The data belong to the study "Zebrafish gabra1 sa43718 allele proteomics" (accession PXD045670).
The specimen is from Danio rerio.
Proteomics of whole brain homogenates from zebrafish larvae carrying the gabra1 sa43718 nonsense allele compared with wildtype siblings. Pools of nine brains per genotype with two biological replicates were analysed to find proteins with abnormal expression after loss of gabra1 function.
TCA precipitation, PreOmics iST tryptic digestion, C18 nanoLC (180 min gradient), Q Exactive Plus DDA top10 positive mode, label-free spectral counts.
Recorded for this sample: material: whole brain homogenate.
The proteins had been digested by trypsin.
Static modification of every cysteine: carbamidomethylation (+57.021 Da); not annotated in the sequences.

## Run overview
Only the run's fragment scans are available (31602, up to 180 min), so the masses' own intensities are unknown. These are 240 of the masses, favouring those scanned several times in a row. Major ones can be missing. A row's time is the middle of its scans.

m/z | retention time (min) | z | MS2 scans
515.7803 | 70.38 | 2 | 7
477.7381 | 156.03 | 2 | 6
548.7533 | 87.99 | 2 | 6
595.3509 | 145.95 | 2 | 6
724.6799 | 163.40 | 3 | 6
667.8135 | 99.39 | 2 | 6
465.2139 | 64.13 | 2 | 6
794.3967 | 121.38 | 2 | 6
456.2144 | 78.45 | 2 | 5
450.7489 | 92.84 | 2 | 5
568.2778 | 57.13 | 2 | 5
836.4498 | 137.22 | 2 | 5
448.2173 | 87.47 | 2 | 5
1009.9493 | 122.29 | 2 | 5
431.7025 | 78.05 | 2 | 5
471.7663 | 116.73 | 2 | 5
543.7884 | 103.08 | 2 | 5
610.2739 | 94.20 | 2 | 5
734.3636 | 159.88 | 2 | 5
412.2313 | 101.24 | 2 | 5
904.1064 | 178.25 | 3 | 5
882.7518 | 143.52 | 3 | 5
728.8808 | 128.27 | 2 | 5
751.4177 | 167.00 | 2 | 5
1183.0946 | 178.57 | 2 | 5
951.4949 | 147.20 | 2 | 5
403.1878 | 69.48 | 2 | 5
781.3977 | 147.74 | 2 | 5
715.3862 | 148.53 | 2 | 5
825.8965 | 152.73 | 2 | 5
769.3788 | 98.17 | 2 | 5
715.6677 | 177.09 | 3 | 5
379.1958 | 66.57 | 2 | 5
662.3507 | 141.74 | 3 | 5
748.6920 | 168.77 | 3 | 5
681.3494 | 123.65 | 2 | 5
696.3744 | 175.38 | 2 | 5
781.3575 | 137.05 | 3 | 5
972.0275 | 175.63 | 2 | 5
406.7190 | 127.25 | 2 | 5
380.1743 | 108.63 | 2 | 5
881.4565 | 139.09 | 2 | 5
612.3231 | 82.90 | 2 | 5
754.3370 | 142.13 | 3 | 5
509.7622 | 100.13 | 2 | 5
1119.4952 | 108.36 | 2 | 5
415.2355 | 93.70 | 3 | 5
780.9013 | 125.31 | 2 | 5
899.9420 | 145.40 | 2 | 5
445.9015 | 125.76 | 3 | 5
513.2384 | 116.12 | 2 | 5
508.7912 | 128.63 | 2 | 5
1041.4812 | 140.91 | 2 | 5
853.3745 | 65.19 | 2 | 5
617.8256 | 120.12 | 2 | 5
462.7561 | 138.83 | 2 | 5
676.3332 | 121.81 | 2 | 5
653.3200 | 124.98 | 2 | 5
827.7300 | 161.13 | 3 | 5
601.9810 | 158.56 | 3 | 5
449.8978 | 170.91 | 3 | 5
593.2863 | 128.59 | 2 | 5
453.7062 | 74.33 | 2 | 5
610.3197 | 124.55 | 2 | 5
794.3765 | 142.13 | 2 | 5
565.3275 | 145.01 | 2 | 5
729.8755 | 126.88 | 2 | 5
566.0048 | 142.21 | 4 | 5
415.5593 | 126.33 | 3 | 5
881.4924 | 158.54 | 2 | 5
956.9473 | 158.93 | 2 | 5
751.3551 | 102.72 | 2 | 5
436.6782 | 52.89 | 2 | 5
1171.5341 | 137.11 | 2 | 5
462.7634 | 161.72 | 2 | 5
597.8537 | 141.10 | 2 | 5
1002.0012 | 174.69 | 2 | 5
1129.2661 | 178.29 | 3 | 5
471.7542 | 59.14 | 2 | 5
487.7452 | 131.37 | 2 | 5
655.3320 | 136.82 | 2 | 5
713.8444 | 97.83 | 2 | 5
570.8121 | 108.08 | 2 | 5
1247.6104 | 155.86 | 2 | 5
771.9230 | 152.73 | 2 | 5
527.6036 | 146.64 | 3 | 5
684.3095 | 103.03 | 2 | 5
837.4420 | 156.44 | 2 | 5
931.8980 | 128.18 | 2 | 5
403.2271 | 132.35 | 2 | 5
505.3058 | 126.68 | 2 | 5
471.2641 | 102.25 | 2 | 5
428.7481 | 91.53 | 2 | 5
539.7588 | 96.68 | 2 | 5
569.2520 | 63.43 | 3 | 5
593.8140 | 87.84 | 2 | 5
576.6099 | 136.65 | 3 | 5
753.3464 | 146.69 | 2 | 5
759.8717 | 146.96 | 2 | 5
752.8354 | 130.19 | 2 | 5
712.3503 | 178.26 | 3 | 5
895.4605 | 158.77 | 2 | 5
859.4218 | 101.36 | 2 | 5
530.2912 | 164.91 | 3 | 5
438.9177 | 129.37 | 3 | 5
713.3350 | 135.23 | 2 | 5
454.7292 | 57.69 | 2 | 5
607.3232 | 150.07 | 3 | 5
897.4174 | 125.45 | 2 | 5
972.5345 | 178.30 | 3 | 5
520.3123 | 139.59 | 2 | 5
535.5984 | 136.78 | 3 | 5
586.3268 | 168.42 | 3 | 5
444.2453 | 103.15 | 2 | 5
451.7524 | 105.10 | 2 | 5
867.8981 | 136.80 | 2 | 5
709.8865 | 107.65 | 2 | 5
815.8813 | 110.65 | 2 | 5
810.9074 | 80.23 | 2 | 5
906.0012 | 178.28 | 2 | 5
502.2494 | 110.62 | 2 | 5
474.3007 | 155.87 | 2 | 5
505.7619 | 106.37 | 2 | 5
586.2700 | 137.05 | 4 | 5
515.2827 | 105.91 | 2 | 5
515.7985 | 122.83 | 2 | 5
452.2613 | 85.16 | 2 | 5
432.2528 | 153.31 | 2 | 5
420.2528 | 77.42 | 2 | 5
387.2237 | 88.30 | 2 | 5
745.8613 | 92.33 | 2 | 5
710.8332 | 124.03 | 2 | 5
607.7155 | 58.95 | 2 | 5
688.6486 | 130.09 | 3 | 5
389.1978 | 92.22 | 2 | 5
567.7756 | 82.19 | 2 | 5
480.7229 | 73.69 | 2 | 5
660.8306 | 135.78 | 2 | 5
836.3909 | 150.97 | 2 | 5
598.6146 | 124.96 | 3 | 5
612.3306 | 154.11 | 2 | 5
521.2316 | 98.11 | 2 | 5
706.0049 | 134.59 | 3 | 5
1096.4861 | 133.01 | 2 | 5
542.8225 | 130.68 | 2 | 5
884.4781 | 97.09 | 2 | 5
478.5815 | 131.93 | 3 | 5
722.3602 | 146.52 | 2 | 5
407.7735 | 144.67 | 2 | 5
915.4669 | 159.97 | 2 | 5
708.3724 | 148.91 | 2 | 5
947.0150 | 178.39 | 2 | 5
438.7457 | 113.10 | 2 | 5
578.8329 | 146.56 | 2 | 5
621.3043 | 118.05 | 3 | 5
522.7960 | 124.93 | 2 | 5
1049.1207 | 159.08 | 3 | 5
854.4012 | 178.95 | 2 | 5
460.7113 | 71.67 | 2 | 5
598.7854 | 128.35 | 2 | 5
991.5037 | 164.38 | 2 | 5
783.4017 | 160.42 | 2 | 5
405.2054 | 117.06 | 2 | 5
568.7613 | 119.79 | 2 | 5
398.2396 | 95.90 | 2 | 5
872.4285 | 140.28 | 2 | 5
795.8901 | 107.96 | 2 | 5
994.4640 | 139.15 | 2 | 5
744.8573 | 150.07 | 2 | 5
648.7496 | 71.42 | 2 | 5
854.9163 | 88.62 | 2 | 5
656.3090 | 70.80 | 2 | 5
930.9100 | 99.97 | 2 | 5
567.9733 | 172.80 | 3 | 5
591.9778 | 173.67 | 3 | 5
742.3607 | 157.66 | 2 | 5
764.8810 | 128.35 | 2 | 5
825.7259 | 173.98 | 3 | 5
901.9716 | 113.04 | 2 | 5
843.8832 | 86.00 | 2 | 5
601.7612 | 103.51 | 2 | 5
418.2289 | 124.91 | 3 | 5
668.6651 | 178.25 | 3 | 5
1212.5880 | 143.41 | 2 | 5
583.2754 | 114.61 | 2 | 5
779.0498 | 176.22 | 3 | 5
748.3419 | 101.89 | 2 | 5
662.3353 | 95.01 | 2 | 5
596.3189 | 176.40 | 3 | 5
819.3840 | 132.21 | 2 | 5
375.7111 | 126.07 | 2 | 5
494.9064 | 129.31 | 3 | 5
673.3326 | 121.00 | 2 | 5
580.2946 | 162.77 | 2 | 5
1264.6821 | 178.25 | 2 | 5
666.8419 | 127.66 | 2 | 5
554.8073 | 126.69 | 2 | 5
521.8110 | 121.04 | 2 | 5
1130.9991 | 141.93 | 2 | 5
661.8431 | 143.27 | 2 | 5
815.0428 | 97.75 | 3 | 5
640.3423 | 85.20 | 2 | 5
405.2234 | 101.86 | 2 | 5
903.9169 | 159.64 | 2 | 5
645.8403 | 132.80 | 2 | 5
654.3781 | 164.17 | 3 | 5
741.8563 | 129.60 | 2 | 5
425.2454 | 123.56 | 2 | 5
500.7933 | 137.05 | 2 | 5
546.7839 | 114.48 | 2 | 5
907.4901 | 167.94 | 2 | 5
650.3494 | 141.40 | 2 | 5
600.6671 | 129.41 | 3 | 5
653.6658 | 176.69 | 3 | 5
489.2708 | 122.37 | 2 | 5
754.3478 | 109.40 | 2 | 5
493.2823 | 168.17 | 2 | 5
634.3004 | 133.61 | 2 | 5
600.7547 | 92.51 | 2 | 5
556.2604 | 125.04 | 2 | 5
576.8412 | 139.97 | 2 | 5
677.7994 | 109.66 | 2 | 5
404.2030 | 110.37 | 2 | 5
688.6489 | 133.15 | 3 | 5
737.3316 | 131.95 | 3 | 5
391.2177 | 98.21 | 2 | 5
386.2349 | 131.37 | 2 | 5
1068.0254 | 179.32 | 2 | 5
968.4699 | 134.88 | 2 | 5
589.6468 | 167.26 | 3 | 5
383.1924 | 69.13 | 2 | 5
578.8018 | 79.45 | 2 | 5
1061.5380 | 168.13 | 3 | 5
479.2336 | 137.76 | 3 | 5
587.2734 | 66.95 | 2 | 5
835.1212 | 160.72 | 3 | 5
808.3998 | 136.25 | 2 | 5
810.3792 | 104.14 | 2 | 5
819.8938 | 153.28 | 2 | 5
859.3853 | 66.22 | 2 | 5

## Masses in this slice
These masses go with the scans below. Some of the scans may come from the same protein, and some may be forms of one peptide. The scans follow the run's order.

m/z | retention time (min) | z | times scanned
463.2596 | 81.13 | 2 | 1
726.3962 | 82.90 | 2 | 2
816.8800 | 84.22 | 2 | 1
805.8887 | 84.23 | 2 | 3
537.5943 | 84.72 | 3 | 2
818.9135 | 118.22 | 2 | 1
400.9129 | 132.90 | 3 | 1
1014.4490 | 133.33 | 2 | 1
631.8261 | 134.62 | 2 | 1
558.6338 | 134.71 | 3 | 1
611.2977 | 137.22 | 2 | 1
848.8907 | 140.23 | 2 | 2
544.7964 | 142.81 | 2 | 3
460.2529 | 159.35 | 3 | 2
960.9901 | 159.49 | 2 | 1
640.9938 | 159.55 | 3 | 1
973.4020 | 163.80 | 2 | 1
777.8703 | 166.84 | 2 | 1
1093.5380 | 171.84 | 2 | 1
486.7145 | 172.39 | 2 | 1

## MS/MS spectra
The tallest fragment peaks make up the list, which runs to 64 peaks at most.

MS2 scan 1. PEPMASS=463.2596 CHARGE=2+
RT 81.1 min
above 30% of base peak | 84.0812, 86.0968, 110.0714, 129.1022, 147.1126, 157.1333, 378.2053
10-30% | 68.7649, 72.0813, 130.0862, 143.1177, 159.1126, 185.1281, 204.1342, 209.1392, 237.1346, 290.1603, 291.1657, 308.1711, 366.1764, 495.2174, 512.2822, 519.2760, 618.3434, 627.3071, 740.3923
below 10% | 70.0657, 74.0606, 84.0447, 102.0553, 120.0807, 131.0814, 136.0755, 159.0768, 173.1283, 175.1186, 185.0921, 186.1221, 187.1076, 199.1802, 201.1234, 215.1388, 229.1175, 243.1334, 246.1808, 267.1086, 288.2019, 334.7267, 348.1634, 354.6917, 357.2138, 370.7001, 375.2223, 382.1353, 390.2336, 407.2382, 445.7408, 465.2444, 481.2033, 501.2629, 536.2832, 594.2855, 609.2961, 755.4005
Labelled peaks: 147.1126 -> y1, 204.1342 -> y2, 291.1657 -> y3, 390.2336 -> y4, 519.2760 -> y5, 618.3434 -> y6, 755.4005 -> y7, 378.2053 -> y7(2+), 308.1711 -> b3, 407.2382 -> b4, 536.2832 -> b5, 129.1022 -> y1-18, 130.0862 -> y1-17, 186.1221 -> y2-18, 187.1076 -> y2-17, 501.2629 -> y5-18, 290.1603 -> b3-18, 143.1177 -> a2, 201.1234 -> int VE-28, 209.1392 -> int HV-28, 229.1175 -> int VE, 237.1346 -> int HV, 348.1634 -> int HVE-18, 366.1764 -> int HVE, 465.2444 -> int HVEV, 72.0813 -> immonium V, 84.0447 -> immonium E-18, 84.0812 -> immonium K-17, 86.0968 -> immonium L/I, 102.0553 -> immonium E, 110.0714 -> immonium H
Peptide: GIHVEVSGK, 99%

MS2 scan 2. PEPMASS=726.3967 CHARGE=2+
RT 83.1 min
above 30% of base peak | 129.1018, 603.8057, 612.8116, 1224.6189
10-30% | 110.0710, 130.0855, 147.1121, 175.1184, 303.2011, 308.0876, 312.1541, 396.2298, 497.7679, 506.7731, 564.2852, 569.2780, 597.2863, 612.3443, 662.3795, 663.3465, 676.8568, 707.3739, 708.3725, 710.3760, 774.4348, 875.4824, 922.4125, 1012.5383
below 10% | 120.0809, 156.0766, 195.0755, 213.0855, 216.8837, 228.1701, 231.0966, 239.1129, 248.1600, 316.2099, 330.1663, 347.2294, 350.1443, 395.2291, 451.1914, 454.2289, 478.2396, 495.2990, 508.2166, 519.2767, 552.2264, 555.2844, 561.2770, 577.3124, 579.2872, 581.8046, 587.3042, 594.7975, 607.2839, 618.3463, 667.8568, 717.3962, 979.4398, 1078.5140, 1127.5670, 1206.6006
Labelled peaks: 147.1121 -> y1, 303.2011 -> y3, 519.2767 -> y5, 618.3463 -> y6, 774.4348 -> y8, 875.4824 -> y9, 1012.5383 -> y10, 506.7731 -> y10(2+), 1127.5670 -> y11, 564.2852 -> y11(2+), 1224.6189 -> y12, 612.8116 -> y12(2+), 676.8568 -> y13(2+), 228.1701 -> b2, 577.3124 -> b5, 1206.6006 -> b12, 603.8057 -> b12(2+), 129.1018 -> y1-18, 130.0855 -> y1-17, 497.7679 -> y10-18(2+), 555.2844 -> y11-18(2+), 667.8568 -> y13-18(2+), 594.7975 -> b12-18(2+), 717.3962 -> precursor-18(2+), 213.0855 -> int PD, 239.1129 -> int HT, 350.1443 -> int PDH, 451.1914 -> int PDHT, 478.2396 -> int KPDH, 508.2166 -> int PDHTG, 607.2839 -> int PDHTGV, 110.0710 -> immonium H
Peptide: VKPDHTGVVTDGVK, 99%

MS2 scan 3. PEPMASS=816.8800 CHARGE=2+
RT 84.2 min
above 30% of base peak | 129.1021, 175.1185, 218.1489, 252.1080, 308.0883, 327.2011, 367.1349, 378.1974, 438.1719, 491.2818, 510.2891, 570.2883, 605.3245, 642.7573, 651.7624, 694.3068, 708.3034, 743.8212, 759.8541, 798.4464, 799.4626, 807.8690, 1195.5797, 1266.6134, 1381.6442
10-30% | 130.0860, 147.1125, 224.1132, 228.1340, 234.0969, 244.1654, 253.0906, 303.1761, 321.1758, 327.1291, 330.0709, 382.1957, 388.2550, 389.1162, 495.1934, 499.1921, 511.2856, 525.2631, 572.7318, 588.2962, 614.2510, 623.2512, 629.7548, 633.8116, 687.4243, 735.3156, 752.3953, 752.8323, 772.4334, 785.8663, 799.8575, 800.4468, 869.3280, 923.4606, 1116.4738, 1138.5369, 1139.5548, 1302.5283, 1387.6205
Labelled peaks: none
Peptide: not identified

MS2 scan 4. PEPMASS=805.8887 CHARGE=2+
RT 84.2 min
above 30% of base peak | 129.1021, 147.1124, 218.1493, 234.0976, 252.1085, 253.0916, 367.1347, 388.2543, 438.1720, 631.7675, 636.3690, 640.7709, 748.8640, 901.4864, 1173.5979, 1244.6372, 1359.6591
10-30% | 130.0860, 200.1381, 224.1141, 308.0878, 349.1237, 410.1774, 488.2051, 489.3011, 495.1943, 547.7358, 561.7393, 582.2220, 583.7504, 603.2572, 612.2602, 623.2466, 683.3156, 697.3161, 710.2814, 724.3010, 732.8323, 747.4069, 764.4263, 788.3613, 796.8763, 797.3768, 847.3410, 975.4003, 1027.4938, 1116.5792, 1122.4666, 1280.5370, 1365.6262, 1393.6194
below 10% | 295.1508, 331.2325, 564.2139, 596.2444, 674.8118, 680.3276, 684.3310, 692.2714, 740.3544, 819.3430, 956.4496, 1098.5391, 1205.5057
Labelled peaks: 147.1124 -> y1, 218.1493 -> y2, 331.2325 -> y3, 388.2543 -> y4, 489.3011 -> y5, 636.3690 -> y6, 764.4263 -> y7, 901.4864 -> y8, 1116.5792 -> y10, 1173.5979 -> y11, 1244.6372 -> y12, 1359.6591 -> y13, 680.3276 -> y13(2+), 748.8640 -> y14(2+), 252.1085 -> b3, 367.1347 -> b4, 438.1720 -> b5, 495.1943 -> b6, 582.2220 -> b7, 710.2814 -> b8, 847.3410 -> b9, 975.4003 -> b10, 488.2051 -> b10(2+), 1122.4666 -> b11, 561.7393 -> b11(2+), 612.2602 -> b12(2+), 1280.5370 -> b13, 640.7709 -> b13(2+), 1393.6194 -> b14, 697.3161 -> b14(2+), 732.8323 -> b15(2+), 129.1021 -> y1-18, 130.0860 -> y1-17, 200.1381 -> y2-18, 747.4069 -> y7-17, 740.3544 -> y14-17(2+), 234.0976 -> b3-18, 349.1237 -> b4-18, 564.2139 -> b7-18, 692.2714 -> b8-18, 1205.5057 -> b12-18, 603.2572 -> b12-18(2+), 631.7675 -> b13-18(2+), 224.1141 -> a3, 410.1774 -> a5, 819.3430 -> a9, 1365.6262 -> a14, 796.8763 -> precursor-18(2+), 797.3768 -> precursor-17(2+), 253.0916 -> int HD
Peptide: GGHDAGSQHQFTGIAK, 99%

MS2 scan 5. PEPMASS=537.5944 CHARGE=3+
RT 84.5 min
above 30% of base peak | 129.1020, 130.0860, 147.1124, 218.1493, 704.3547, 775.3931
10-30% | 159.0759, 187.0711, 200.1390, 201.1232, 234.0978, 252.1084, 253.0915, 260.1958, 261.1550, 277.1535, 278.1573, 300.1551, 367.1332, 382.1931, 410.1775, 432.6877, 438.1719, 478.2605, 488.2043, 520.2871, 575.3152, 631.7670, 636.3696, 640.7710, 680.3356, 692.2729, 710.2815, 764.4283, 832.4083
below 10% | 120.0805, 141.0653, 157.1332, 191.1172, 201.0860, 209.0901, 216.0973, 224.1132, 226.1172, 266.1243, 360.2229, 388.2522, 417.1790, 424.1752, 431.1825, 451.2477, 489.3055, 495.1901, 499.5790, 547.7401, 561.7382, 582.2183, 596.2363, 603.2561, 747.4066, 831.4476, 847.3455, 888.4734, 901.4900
The same neutral mass as scan 4, in a different charge state and at about the same time. Recurring here: that scan's y1, y2, y4, y5, y6, y7, y8 and y13(2+).
Labelled peaks: 147.1124 -> y1, 218.1493 -> y2, 388.2522 -> y4, 489.3055 -> y5, 636.3696 -> y6, 764.4283 -> y7, 901.4900 -> y8, 451.2477 -> y8(2+), 680.3356 -> y13(2+), 499.5790 -> y14(3+), 252.1084 -> b3, 367.1332 -> b4, 438.1719 -> b5, 495.1901 -> b6, 582.2183 -> b7, 710.2815 -> b8, 847.3455 -> b9, 424.1752 -> b9(2+), 488.2043 -> b10(2+), 561.7382 -> b11(2+), 640.7710 -> b13(2+), 129.1020 -> y1-18, 130.0860 -> y1-17, 200.1390 -> y2-18, 201.1232 -> y2-17, 747.4066 -> y7-17, 234.0978 -> b3-18, 692.2729 -> b8-18, 603.2561 -> b12-18(2+), 631.7670 -> b13-18(2+), 224.1132 -> a3, 410.1775 -> a5, 141.0653 -> int TG-18, 159.0759 -> int TG, 216.0973 -> int SQ, 253.0915 -> int HD, 266.1243 -> int QH, 120.0805 -> immonium F
Peptide: GGHDAGSQHQFTGIAK, 99%
Probable second peptide in the scan: ADIAESQVNK (2+), giving 187.0711 -> b2, 261.1550 -> y2, 300.1551 -> b3, 360.2229 -> y3, 575.3152 -> y5, 704.3547 -> y6, 775.3931 -> y7, 888.4734 -> y8

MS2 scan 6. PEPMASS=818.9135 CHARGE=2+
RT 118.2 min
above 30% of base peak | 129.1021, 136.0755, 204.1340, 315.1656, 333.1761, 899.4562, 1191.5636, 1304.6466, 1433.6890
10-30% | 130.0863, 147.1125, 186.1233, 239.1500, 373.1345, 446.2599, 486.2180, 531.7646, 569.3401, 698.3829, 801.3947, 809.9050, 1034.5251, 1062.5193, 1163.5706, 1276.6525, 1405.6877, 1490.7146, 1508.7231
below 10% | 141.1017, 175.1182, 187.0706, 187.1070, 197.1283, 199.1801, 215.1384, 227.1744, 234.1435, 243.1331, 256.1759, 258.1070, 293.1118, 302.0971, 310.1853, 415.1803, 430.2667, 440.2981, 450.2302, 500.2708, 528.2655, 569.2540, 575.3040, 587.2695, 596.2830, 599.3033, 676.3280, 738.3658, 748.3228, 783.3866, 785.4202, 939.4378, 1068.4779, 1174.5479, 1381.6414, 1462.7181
Labelled peaks: 147.1125 -> y1, 204.1340 -> y2, 333.1761 -> y3, 446.2599 -> y4, 575.3040 -> y5, 738.3658 -> y6, 939.4378 -> y8, 1068.4779 -> y9, 1381.6414 -> y12, 256.1759 -> b2, 440.2981 -> b4, 569.3401 -> b5, 698.3829 -> b6, 785.4202 -> b7, 899.4562 -> b8, 450.2302 -> b8(2+), 1062.5193 -> b9, 531.7646 -> b9(2+), 1191.5636 -> b10, 596.2830 -> b10(2+), 1304.6466 -> b11, 1433.6890 -> b12, 1490.7146 -> b13, 129.1021 -> y1-18, 130.0863 -> y1-17, 186.1233 -> y2-18, 187.1070 -> y2-17, 315.1656 -> y3-18, 239.1500 -> b2-17, 310.1853 -> b3-17, 1034.5251 -> a9, 1163.5706 -> a10, 1276.6525 -> a11, 1405.6877 -> a12, 1462.7181 -> a13, 809.9050 -> precursor-18(2+), 187.0706 -> int EG, 215.1384 -> int LE-28, 243.1331 -> int LE, 293.1118 -> int YE, 136.0755 -> immonium Y
Peptide: VRALEESNYELEGK, 99%

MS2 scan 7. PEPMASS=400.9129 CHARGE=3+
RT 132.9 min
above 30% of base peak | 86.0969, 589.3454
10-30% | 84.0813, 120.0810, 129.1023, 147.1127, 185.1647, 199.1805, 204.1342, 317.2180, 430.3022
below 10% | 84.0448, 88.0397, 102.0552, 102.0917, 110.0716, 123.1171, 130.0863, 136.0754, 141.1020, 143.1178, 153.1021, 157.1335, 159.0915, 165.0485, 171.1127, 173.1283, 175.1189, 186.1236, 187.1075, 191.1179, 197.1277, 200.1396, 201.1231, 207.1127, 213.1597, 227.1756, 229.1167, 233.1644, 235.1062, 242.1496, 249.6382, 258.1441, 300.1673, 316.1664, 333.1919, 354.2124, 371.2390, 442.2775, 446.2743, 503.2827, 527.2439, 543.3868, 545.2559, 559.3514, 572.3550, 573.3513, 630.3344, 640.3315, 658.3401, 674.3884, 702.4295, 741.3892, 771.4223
Labelled peaks: 147.1127 -> y1, 204.1342 -> y2, 317.2180 -> y3, 430.3022 -> y4, 543.3868 -> y5, 258.1441 -> b2, 545.2559 -> b5, 658.3401 -> b6, 771.4223 -> b7, 129.1023 -> y1-18, 130.0863 -> y1-17, 186.1236 -> y2-18, 187.1075 -> y2-17, 527.2439 -> b5-18, 640.3315 -> b6-18, 143.1178 -> int LG-28, 171.1127 -> int LG, 173.1283 -> int SL-28, 199.1805 -> int LI-28, 201.1231 -> int SL, 227.1756 -> int LI, 84.0448 -> immonium E-18, 84.0813 -> immonium K-17, 86.0969 -> immonium L/I, 102.0552 -> immonium E
Peptide: KEEASLIILGK, 99%

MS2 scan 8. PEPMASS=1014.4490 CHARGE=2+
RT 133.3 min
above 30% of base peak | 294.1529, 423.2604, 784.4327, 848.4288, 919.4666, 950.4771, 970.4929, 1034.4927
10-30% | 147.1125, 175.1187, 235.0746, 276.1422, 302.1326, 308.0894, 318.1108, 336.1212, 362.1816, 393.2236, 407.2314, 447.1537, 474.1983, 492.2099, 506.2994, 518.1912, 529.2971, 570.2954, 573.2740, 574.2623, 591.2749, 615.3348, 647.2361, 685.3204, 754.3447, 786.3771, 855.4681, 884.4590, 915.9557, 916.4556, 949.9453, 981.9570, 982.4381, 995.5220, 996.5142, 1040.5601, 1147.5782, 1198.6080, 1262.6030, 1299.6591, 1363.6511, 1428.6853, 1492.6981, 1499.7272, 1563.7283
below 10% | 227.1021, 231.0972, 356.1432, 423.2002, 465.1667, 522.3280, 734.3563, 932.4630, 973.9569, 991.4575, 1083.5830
Labelled peaks: 175.1187 -> y1, 423.2002 -> y3, 848.4288 -> y7, 919.4666 -> y8, 1034.4927 -> y9, 1147.5782 -> y10, 1262.6030 -> y11, 1363.6511 -> y12, 1492.6981 -> y13, 1563.7283 -> y14, 235.0746 -> b2, 336.1212 -> b3, 465.1667 -> b4, 734.3563 -> y6-17, 784.4327 -> y7-64, 855.4681 -> y8-64, 970.4929 -> y9-64, 1083.5830 -> y10-64, 1198.6080 -> y11-64, 1299.6591 -> y12-64, 1499.7272 -> y14-64, 318.1108 -> b3-18, 447.1537 -> b4-18, 518.1912 -> b5-18, 647.2361 -> b6-18, 302.1326 -> int TEA, 573.2740 -> int PTNLM(ox)
Peptide: SM(ox)TEAETDIDAPTNLM(ox)TR, 99%

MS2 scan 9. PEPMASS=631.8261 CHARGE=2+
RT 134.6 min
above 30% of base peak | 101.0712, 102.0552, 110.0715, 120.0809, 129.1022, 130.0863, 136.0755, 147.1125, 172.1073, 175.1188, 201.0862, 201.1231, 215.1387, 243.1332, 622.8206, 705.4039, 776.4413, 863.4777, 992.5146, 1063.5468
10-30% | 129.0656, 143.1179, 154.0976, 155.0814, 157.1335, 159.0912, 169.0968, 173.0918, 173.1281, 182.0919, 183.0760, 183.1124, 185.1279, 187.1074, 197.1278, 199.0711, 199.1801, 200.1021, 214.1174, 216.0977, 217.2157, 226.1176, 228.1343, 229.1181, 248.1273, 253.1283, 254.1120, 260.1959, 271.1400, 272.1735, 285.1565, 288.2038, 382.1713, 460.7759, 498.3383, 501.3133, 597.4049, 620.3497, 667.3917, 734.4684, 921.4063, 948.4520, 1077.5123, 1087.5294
Labelled peaks: 175.1188 -> y1, 288.2038 -> y2, 501.3133 -> y4, 705.4039 -> y6, 776.4413 -> y7, 863.4777 -> y8, 992.5146 -> y9, 1063.5468 -> y10, 200.1021 -> b2, 271.1400 -> b3, 182.0919 -> b2-18, 183.0760 -> b2-17, 253.1283 -> b3-18, 254.1120 -> b3-17, 382.1713 -> b4-18, 101.0712 -> a1, 172.1073 -> a2, 622.8206 -> precursor-18(2+), 216.0977 -> int SAG, 102.0552 -> immonium E, 120.0809 -> immonium F
Peptide: QAAESAGFNVLR, 99%

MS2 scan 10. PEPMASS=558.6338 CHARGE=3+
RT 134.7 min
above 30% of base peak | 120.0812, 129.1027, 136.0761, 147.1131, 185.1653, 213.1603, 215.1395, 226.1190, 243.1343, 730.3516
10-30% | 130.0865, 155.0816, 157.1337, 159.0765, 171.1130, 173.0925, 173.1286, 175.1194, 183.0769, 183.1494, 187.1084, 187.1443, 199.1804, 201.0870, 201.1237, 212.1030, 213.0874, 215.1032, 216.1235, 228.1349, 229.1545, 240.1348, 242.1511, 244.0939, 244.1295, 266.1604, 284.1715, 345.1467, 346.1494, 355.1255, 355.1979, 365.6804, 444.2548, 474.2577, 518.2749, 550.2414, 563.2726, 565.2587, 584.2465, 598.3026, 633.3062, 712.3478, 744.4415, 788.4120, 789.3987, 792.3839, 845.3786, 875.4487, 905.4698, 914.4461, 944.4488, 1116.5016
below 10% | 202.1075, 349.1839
Labelled peaks: 175.1194 -> y1, 349.1839 -> y3, 563.2726 -> y5, 157.1337 -> a2
Peptide: IAM(ox)VKPADLGVDVSSR, 60%

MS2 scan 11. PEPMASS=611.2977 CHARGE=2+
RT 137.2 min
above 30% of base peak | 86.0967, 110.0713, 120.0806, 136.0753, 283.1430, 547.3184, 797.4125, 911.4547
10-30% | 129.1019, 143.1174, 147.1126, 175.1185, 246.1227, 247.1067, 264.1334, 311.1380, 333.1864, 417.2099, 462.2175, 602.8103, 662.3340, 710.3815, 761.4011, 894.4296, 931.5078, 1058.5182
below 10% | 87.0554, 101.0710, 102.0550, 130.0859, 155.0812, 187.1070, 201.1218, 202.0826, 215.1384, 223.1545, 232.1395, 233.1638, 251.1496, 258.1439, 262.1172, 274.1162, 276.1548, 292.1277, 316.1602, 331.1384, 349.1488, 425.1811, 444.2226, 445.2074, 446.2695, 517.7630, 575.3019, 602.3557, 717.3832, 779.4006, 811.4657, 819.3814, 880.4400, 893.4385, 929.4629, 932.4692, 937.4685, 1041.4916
Labelled peaks: 175.1185 -> y1, 232.1395 -> y2, 333.1864 -> y3, 446.2695 -> y4, 547.3184 -> y5, 710.3815 -> y6, 797.4125 -> y7, 911.4547 -> y8, 1058.5182 -> y9, 311.1380 -> b2, 425.1811 -> b3, 316.1602 -> y3-17, 779.4006 -> y7-18, 893.4385 -> y8-18, 894.4296 -> y8-17, 1041.4916 -> y9-17, 283.1430 -> a2, 202.0826 -> int NS, 215.1384 -> int TI, 262.1172 -> int FN, 86.0967 -> immonium L/I, 87.0554 -> immonium N, 120.0806 -> immonium F, 136.0753 -> immonium Y
Peptide: YFNSYTITGR, 99%
Probable second peptide in the scan: QYGIVSIGEEK (2+), giving 147.1126 -> y1, 276.1548 -> y2, 292.1277 -> b2, 349.1488 -> b3, 462.2175 -> y4, 575.3019 -> y5, 662.3340 -> y6, 761.4011 -> y7, 931.5078 -> y9

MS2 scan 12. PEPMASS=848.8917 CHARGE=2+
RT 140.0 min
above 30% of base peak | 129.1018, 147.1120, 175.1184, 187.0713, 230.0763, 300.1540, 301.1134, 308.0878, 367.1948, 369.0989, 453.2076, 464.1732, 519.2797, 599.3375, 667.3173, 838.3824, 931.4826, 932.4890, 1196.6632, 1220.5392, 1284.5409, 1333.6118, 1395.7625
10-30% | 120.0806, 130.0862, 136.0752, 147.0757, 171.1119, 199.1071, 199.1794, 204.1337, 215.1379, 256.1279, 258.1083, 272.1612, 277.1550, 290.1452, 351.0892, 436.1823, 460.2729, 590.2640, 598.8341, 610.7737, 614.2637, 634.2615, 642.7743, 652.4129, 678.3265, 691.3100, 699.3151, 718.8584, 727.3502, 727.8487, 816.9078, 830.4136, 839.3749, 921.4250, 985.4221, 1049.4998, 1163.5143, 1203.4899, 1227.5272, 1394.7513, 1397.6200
Labelled peaks: 147.1120 -> y1, 1227.5272 -> y10, 614.2637 -> y10(2+), 1284.5409 -> y11, 642.7743 -> y11(2+), 1397.6200 -> y12, 699.3151 -> y12(2+), 187.0713 -> b2, 300.1540 -> b3, 129.1018 -> y1-18, 130.0862 -> y1-17, 277.1550 -> y2-17, 634.2615 -> y11-17(2+), 272.1612 -> a3, 120.0806 -> immonium F
Peptide: EGLLGDEESSDDRFK, 50%

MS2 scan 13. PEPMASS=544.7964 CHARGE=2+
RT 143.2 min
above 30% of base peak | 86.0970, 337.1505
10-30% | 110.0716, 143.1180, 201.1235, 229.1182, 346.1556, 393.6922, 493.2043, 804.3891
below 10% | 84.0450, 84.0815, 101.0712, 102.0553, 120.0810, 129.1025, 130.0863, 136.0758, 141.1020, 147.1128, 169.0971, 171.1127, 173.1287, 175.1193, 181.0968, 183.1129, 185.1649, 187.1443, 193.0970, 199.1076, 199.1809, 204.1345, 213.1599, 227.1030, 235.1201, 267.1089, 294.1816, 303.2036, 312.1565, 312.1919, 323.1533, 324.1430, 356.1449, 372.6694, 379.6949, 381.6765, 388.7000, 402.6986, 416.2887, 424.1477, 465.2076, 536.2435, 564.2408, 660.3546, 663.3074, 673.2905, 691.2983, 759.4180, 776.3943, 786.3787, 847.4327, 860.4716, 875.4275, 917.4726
Labelled peaks: 147.1128 -> y1, 204.1345 -> y2, 303.2036 -> y3, 416.2887 -> y4, 660.3546 -> y6, 759.4180 -> y7, 860.4716 -> y8, 229.1182 -> b2, 786.3787 -> b7, 129.1025 -> y1-18, 130.0863 -> y1-17, 312.1565 -> b3-18, 201.1235 -> a2, 84.0450 -> immonium E-18, 84.0815 -> immonium K-17, 86.0970 -> immonium L/I, 102.0553 -> immonium E
Peptide: VETVEDLVGK, 99%

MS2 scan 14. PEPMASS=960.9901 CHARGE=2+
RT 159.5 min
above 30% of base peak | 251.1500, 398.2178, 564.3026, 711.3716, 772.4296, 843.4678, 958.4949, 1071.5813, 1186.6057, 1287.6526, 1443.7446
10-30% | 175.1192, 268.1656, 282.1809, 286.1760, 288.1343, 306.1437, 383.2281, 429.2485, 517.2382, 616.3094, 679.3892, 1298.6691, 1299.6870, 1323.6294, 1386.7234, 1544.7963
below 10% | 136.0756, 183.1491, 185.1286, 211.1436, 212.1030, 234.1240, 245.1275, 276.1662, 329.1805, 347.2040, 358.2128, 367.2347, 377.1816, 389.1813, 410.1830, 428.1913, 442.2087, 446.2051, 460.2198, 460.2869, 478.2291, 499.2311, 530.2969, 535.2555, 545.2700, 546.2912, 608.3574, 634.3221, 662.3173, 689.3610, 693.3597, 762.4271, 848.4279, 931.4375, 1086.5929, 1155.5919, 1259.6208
Labelled peaks: 175.1192 -> y1, 276.1662 -> y2, 347.2040 -> y3, 460.2869 -> y4, 772.4296 -> y7, 843.4678 -> y8, 958.4949 -> y9, 1071.5813 -> y10, 1186.6057 -> y11, 1287.6526 -> y12, 1386.7234 -> y13, 1443.7446 -> y14, 1544.7963 -> y15, 306.1437 -> b3, 377.1816 -> b4, 478.2291 -> b5, 535.2555 -> b6, 634.3221 -> b7, 288.1343 -> b3-18, 460.2198 -> b5-18, 517.2382 -> b6-18, 616.3094 -> b7-18, 185.1286 -> int LA, 268.1656 -> int LAT-18, 286.1760 -> int LAT, 329.1805 -> int TNL
Peptide: ASFATGVTDIDAPTNLATR, 99%

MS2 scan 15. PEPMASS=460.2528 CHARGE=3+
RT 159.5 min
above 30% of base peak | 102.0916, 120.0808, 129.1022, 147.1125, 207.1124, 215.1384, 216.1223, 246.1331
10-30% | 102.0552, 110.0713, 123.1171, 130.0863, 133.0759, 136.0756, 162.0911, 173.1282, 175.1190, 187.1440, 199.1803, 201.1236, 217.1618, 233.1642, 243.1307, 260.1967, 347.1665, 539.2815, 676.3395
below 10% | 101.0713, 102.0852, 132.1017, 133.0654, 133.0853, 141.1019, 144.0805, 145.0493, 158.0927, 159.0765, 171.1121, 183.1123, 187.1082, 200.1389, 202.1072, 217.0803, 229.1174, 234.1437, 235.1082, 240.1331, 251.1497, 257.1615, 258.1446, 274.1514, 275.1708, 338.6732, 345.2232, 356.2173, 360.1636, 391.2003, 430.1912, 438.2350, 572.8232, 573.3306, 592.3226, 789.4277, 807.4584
Labelled peaks: 147.1125 -> y1, 275.1708 -> y2, 438.2350 -> y3, 539.2815 -> y4, 676.3395 -> y5, 338.6732 -> y5(2+), 789.4277 -> y6, 572.8232 -> y9(2+), 235.1082 -> b2, 129.1022 -> y1-18, 130.0863 -> y1-17, 257.1615 -> y2-18, 258.1446 -> y2-17, 207.1124 -> a2, 356.2173 -> int LEI, 101.0713 -> immonium Q, 102.0552 -> immonium E, 110.0713 -> immonium H, 120.0808 -> immonium F, 136.0756 -> immonium Y
Peptide: SFLEILHTYQK, 99%

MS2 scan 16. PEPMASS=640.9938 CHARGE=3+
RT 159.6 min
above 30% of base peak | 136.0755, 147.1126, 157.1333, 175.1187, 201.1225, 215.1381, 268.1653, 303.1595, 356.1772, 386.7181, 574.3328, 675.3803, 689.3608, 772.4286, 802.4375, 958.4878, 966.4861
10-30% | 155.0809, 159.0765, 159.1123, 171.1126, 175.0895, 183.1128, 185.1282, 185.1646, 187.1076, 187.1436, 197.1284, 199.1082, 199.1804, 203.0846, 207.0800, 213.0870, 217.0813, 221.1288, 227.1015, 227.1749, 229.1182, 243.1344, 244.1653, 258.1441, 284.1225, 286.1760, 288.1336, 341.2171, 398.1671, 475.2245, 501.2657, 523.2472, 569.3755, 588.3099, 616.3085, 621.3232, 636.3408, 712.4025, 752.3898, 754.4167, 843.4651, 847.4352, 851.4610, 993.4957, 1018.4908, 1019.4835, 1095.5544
Same neutral mass as scan 14, at another charge and at about the same time. Shared peaks include scan 14's y1, y7, y8 and y9.
Labelled peaks: 175.1187 -> y1, 574.3328 -> y5, 675.3803 -> y6, 772.4286 -> y7, 386.7181 -> y7(2+), 843.4651 -> y8, 958.4878 -> y9, 159.0765 -> b2, 754.4167 -> y7-18, 288.1336 -> b3-18, 616.3085 -> b7-18, 258.1441 -> int TGV, 268.1653 -> int LAT-18, 284.1225 -> int DAP, 286.1760 -> int LAT
Peptide: ASFATGVTDIDAPTNLATR, 90%

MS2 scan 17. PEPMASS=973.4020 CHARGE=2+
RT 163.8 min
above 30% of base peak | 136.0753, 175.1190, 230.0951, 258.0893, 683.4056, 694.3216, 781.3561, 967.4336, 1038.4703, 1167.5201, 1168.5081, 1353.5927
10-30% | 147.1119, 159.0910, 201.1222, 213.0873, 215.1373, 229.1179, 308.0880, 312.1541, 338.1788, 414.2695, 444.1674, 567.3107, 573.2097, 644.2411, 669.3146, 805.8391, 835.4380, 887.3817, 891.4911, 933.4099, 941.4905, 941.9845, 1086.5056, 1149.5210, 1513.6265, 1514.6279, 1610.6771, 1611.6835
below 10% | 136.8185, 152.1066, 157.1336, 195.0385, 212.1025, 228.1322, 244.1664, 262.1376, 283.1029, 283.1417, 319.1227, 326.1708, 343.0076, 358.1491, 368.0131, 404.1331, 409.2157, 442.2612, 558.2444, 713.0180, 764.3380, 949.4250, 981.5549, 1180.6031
Labelled peaks: 175.1190 -> y1, 338.1788 -> y2, 409.2157 -> y3, 694.3216 -> y6, 781.3561 -> y7, 967.4336 -> y8, 1038.4703 -> y9, 1167.5201 -> y10, 1353.5927 -> y11, 1513.6265 -> y12, 1610.6771 -> y13, 805.8391 -> y13(2+), 887.3817 -> y14(2+), 764.3380 -> y7-17, 949.4250 -> y8-18, 1149.5210 -> y10-18, 230.0951 -> int PC-28, 258.0893 -> int PC, 444.1674 -> int PCW, 573.2097 -> int PCWE, 136.0753 -> immonium Y, 159.0910 -> immonium W, 1514.6279 -> y12 iso1, 1611.6835 -> y13 iso1
Peptide: GDYPCWEAWSGNNAYR, 99%

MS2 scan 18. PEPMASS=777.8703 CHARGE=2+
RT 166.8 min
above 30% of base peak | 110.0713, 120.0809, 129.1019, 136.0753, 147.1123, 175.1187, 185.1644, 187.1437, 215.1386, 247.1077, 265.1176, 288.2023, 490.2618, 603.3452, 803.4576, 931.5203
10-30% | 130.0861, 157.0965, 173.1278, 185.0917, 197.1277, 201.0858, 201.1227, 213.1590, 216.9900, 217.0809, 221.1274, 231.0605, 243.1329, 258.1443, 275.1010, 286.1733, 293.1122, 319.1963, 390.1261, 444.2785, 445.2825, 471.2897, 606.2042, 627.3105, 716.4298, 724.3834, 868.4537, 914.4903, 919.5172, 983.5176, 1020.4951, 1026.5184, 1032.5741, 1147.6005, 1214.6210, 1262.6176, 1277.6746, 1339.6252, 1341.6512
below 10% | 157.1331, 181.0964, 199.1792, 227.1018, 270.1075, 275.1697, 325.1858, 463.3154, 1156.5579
Labelled peaks: 175.1187 -> y1, 288.2023 -> y2, 490.2618 -> y4, 603.3452 -> y5, 716.4298 -> y6, 803.4576 -> y7, 931.5203 -> y8, 1032.5741 -> y9, 1147.6005 -> y10, 1262.6176 -> y11, 293.1122 -> b2, 914.4903 -> y8-17, 275.1010 -> b2-18, 390.1261 -> b3-18, 606.2042 -> b5-18, 265.1176 -> a2, 173.1278 -> int SL-28, 201.1227 -> int SL, 217.0809 -> int DT, 231.0605 -> int DD, 136.0753 -> immonium Y
Peptide: EYDDTQSLLSDLR, 99%

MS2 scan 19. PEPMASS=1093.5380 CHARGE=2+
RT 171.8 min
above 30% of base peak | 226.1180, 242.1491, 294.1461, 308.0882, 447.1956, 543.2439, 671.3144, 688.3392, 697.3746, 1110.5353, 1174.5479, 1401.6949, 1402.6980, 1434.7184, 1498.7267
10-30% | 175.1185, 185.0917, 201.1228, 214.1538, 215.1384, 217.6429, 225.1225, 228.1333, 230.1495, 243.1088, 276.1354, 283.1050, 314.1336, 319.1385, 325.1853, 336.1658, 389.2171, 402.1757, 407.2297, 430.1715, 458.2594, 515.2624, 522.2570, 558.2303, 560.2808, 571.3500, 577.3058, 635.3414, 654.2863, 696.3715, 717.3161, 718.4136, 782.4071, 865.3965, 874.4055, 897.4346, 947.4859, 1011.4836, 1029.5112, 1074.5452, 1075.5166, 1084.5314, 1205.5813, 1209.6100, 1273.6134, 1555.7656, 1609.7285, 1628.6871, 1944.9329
Labelled peaks: 294.1461 -> y2, 407.2297 -> y3, 522.2570 -> y4, 635.3414 -> y5, 782.4071 -> y6, 897.4346 -> y7, 1011.4836 -> y8, 1174.5479 -> y9, 1273.6134 -> y10, 1498.7267 -> y12, 1944.9329 -> y16, 242.1491 -> b2, 389.2171 -> b3, 560.2808 -> b5, 688.3392 -> b6, 230.1495 -> y2-64, 276.1354 -> y2-18, 458.2594 -> y4-64, 718.4136 -> y6-64, 947.4859 -> y8-64, 1209.6100 -> y10-64, 1434.7184 -> y12-64, 1609.7285 -> y13-17, 225.1225 -> b2-17, 671.3144 -> b6-17, 214.1538 -> a2, 1084.5314 -> precursor-18(2+), 226.1180 -> int QP, 228.1333 -> int QV, 243.1088 -> int NQ, 319.1385 -> int FGN, 325.1853 -> int PQV, 447.1956 -> int QFGN, 717.3161 -> int PQVYND
Peptide: LQFGNQPQVYNDFLDIM(ox)K, 99%

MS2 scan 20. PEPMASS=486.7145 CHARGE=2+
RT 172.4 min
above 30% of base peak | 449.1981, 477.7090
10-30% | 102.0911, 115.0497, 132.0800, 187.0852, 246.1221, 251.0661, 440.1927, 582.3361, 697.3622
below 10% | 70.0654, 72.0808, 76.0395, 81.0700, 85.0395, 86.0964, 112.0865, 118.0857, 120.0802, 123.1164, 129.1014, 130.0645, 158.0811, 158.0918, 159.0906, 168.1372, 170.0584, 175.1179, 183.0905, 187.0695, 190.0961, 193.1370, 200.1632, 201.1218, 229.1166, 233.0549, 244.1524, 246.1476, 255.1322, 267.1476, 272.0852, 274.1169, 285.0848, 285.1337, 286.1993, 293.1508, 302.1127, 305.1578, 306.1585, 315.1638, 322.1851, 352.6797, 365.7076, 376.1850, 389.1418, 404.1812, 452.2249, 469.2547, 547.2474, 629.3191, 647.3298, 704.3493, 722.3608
Labelled peaks: 175.1179 -> y1, 274.1169 -> b2, 389.1418 -> b3, 158.0918 -> y1-17, 246.1221 -> a2, 477.7090 -> precursor-18(2+), 72.0808 -> immonium V, 112.0865 -> immonium R-17, 159.0906 -> immonium W
Peptide: WSDYVM(ox)R, 80%

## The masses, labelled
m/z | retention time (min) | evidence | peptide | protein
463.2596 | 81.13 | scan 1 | GIHVEVSGK | etfb
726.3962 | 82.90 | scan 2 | VKPDHTGVVTDGVK | etfb
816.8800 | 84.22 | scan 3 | no label | -
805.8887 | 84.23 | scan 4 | GGHDAGSQHQFTGIAK | pkd2l1
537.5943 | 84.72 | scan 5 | GGHDAGSQHQFTGIAK | pkd2l1
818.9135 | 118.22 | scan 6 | VRALEESNYELEGK | KRT10 of Homo sapiens (or a close relative), a contaminant
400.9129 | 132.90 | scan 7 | KEEASLIILGK | etfb
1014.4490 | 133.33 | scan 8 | SM(ox)TEAETDIDAPTNLM(ox)TR | tnn
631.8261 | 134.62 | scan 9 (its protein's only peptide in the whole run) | QAAESAGFNVLR | hspa14 (rests on one peptide)
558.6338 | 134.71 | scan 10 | IAM(ox)VKPADLGVDVSSR (uncertain) | etfb, if the peptide is right
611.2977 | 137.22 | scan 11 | YFNSYTITGR | pkd2l1
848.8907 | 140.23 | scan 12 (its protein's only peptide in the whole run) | EGLLGDEESSDDRFK (uncertain) | ccdc88ab, if the peptide is right (rests on one peptide)
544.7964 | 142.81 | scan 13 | VETVEDLVGK | etfb
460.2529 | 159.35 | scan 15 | SFLEILHTYQK | a variant or close relative of sin3aa
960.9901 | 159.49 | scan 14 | ASFATGVTDIDAPTNLATR | tnn
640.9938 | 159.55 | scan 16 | ASFATGVTDIDAPTNLATR | tnn
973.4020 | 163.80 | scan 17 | GDYPCWEAWSGNNAYR | cryba1b
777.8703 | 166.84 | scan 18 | EYDDTQSLLSDLR | slmapa
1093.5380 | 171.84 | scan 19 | LQFGNQPQVYNDFLDIM(ox)K | sin3aa
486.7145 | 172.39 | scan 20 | WSDYVM(ox)R (uncertain) | sin3aa, if the peptide is right

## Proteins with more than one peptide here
- Scans 1, 2, 7 and 13: 4 peptides of Electron transfer flavoprotein subunit beta (etfb, Q7ZV76). These scans cover residues 21-34, 85-93, 113-123 and 238-247 of its 254 residues. Scan 10 may belong here too.
- Scans 4, 5 and 11: 2 peptides of Polycystin-2-like protein 1 isoform X1 (pkd2l1, A0A8N7UVH6). These scans cover residues 2-27 of its 862 residues.
- Scans 8, 14 and 16: 2 peptides of Tenascin N (tnn, F1QSR3). These scans cover residues 425-443 and 514-531 of its 1020 residues.
- Scans 15 and 19: 2 peptides of SIN3 transcription regulator family member Aa isoform X1 (sin3aa, A0AC58IVI6) or of its close relatives. Scan 20 may belong here too.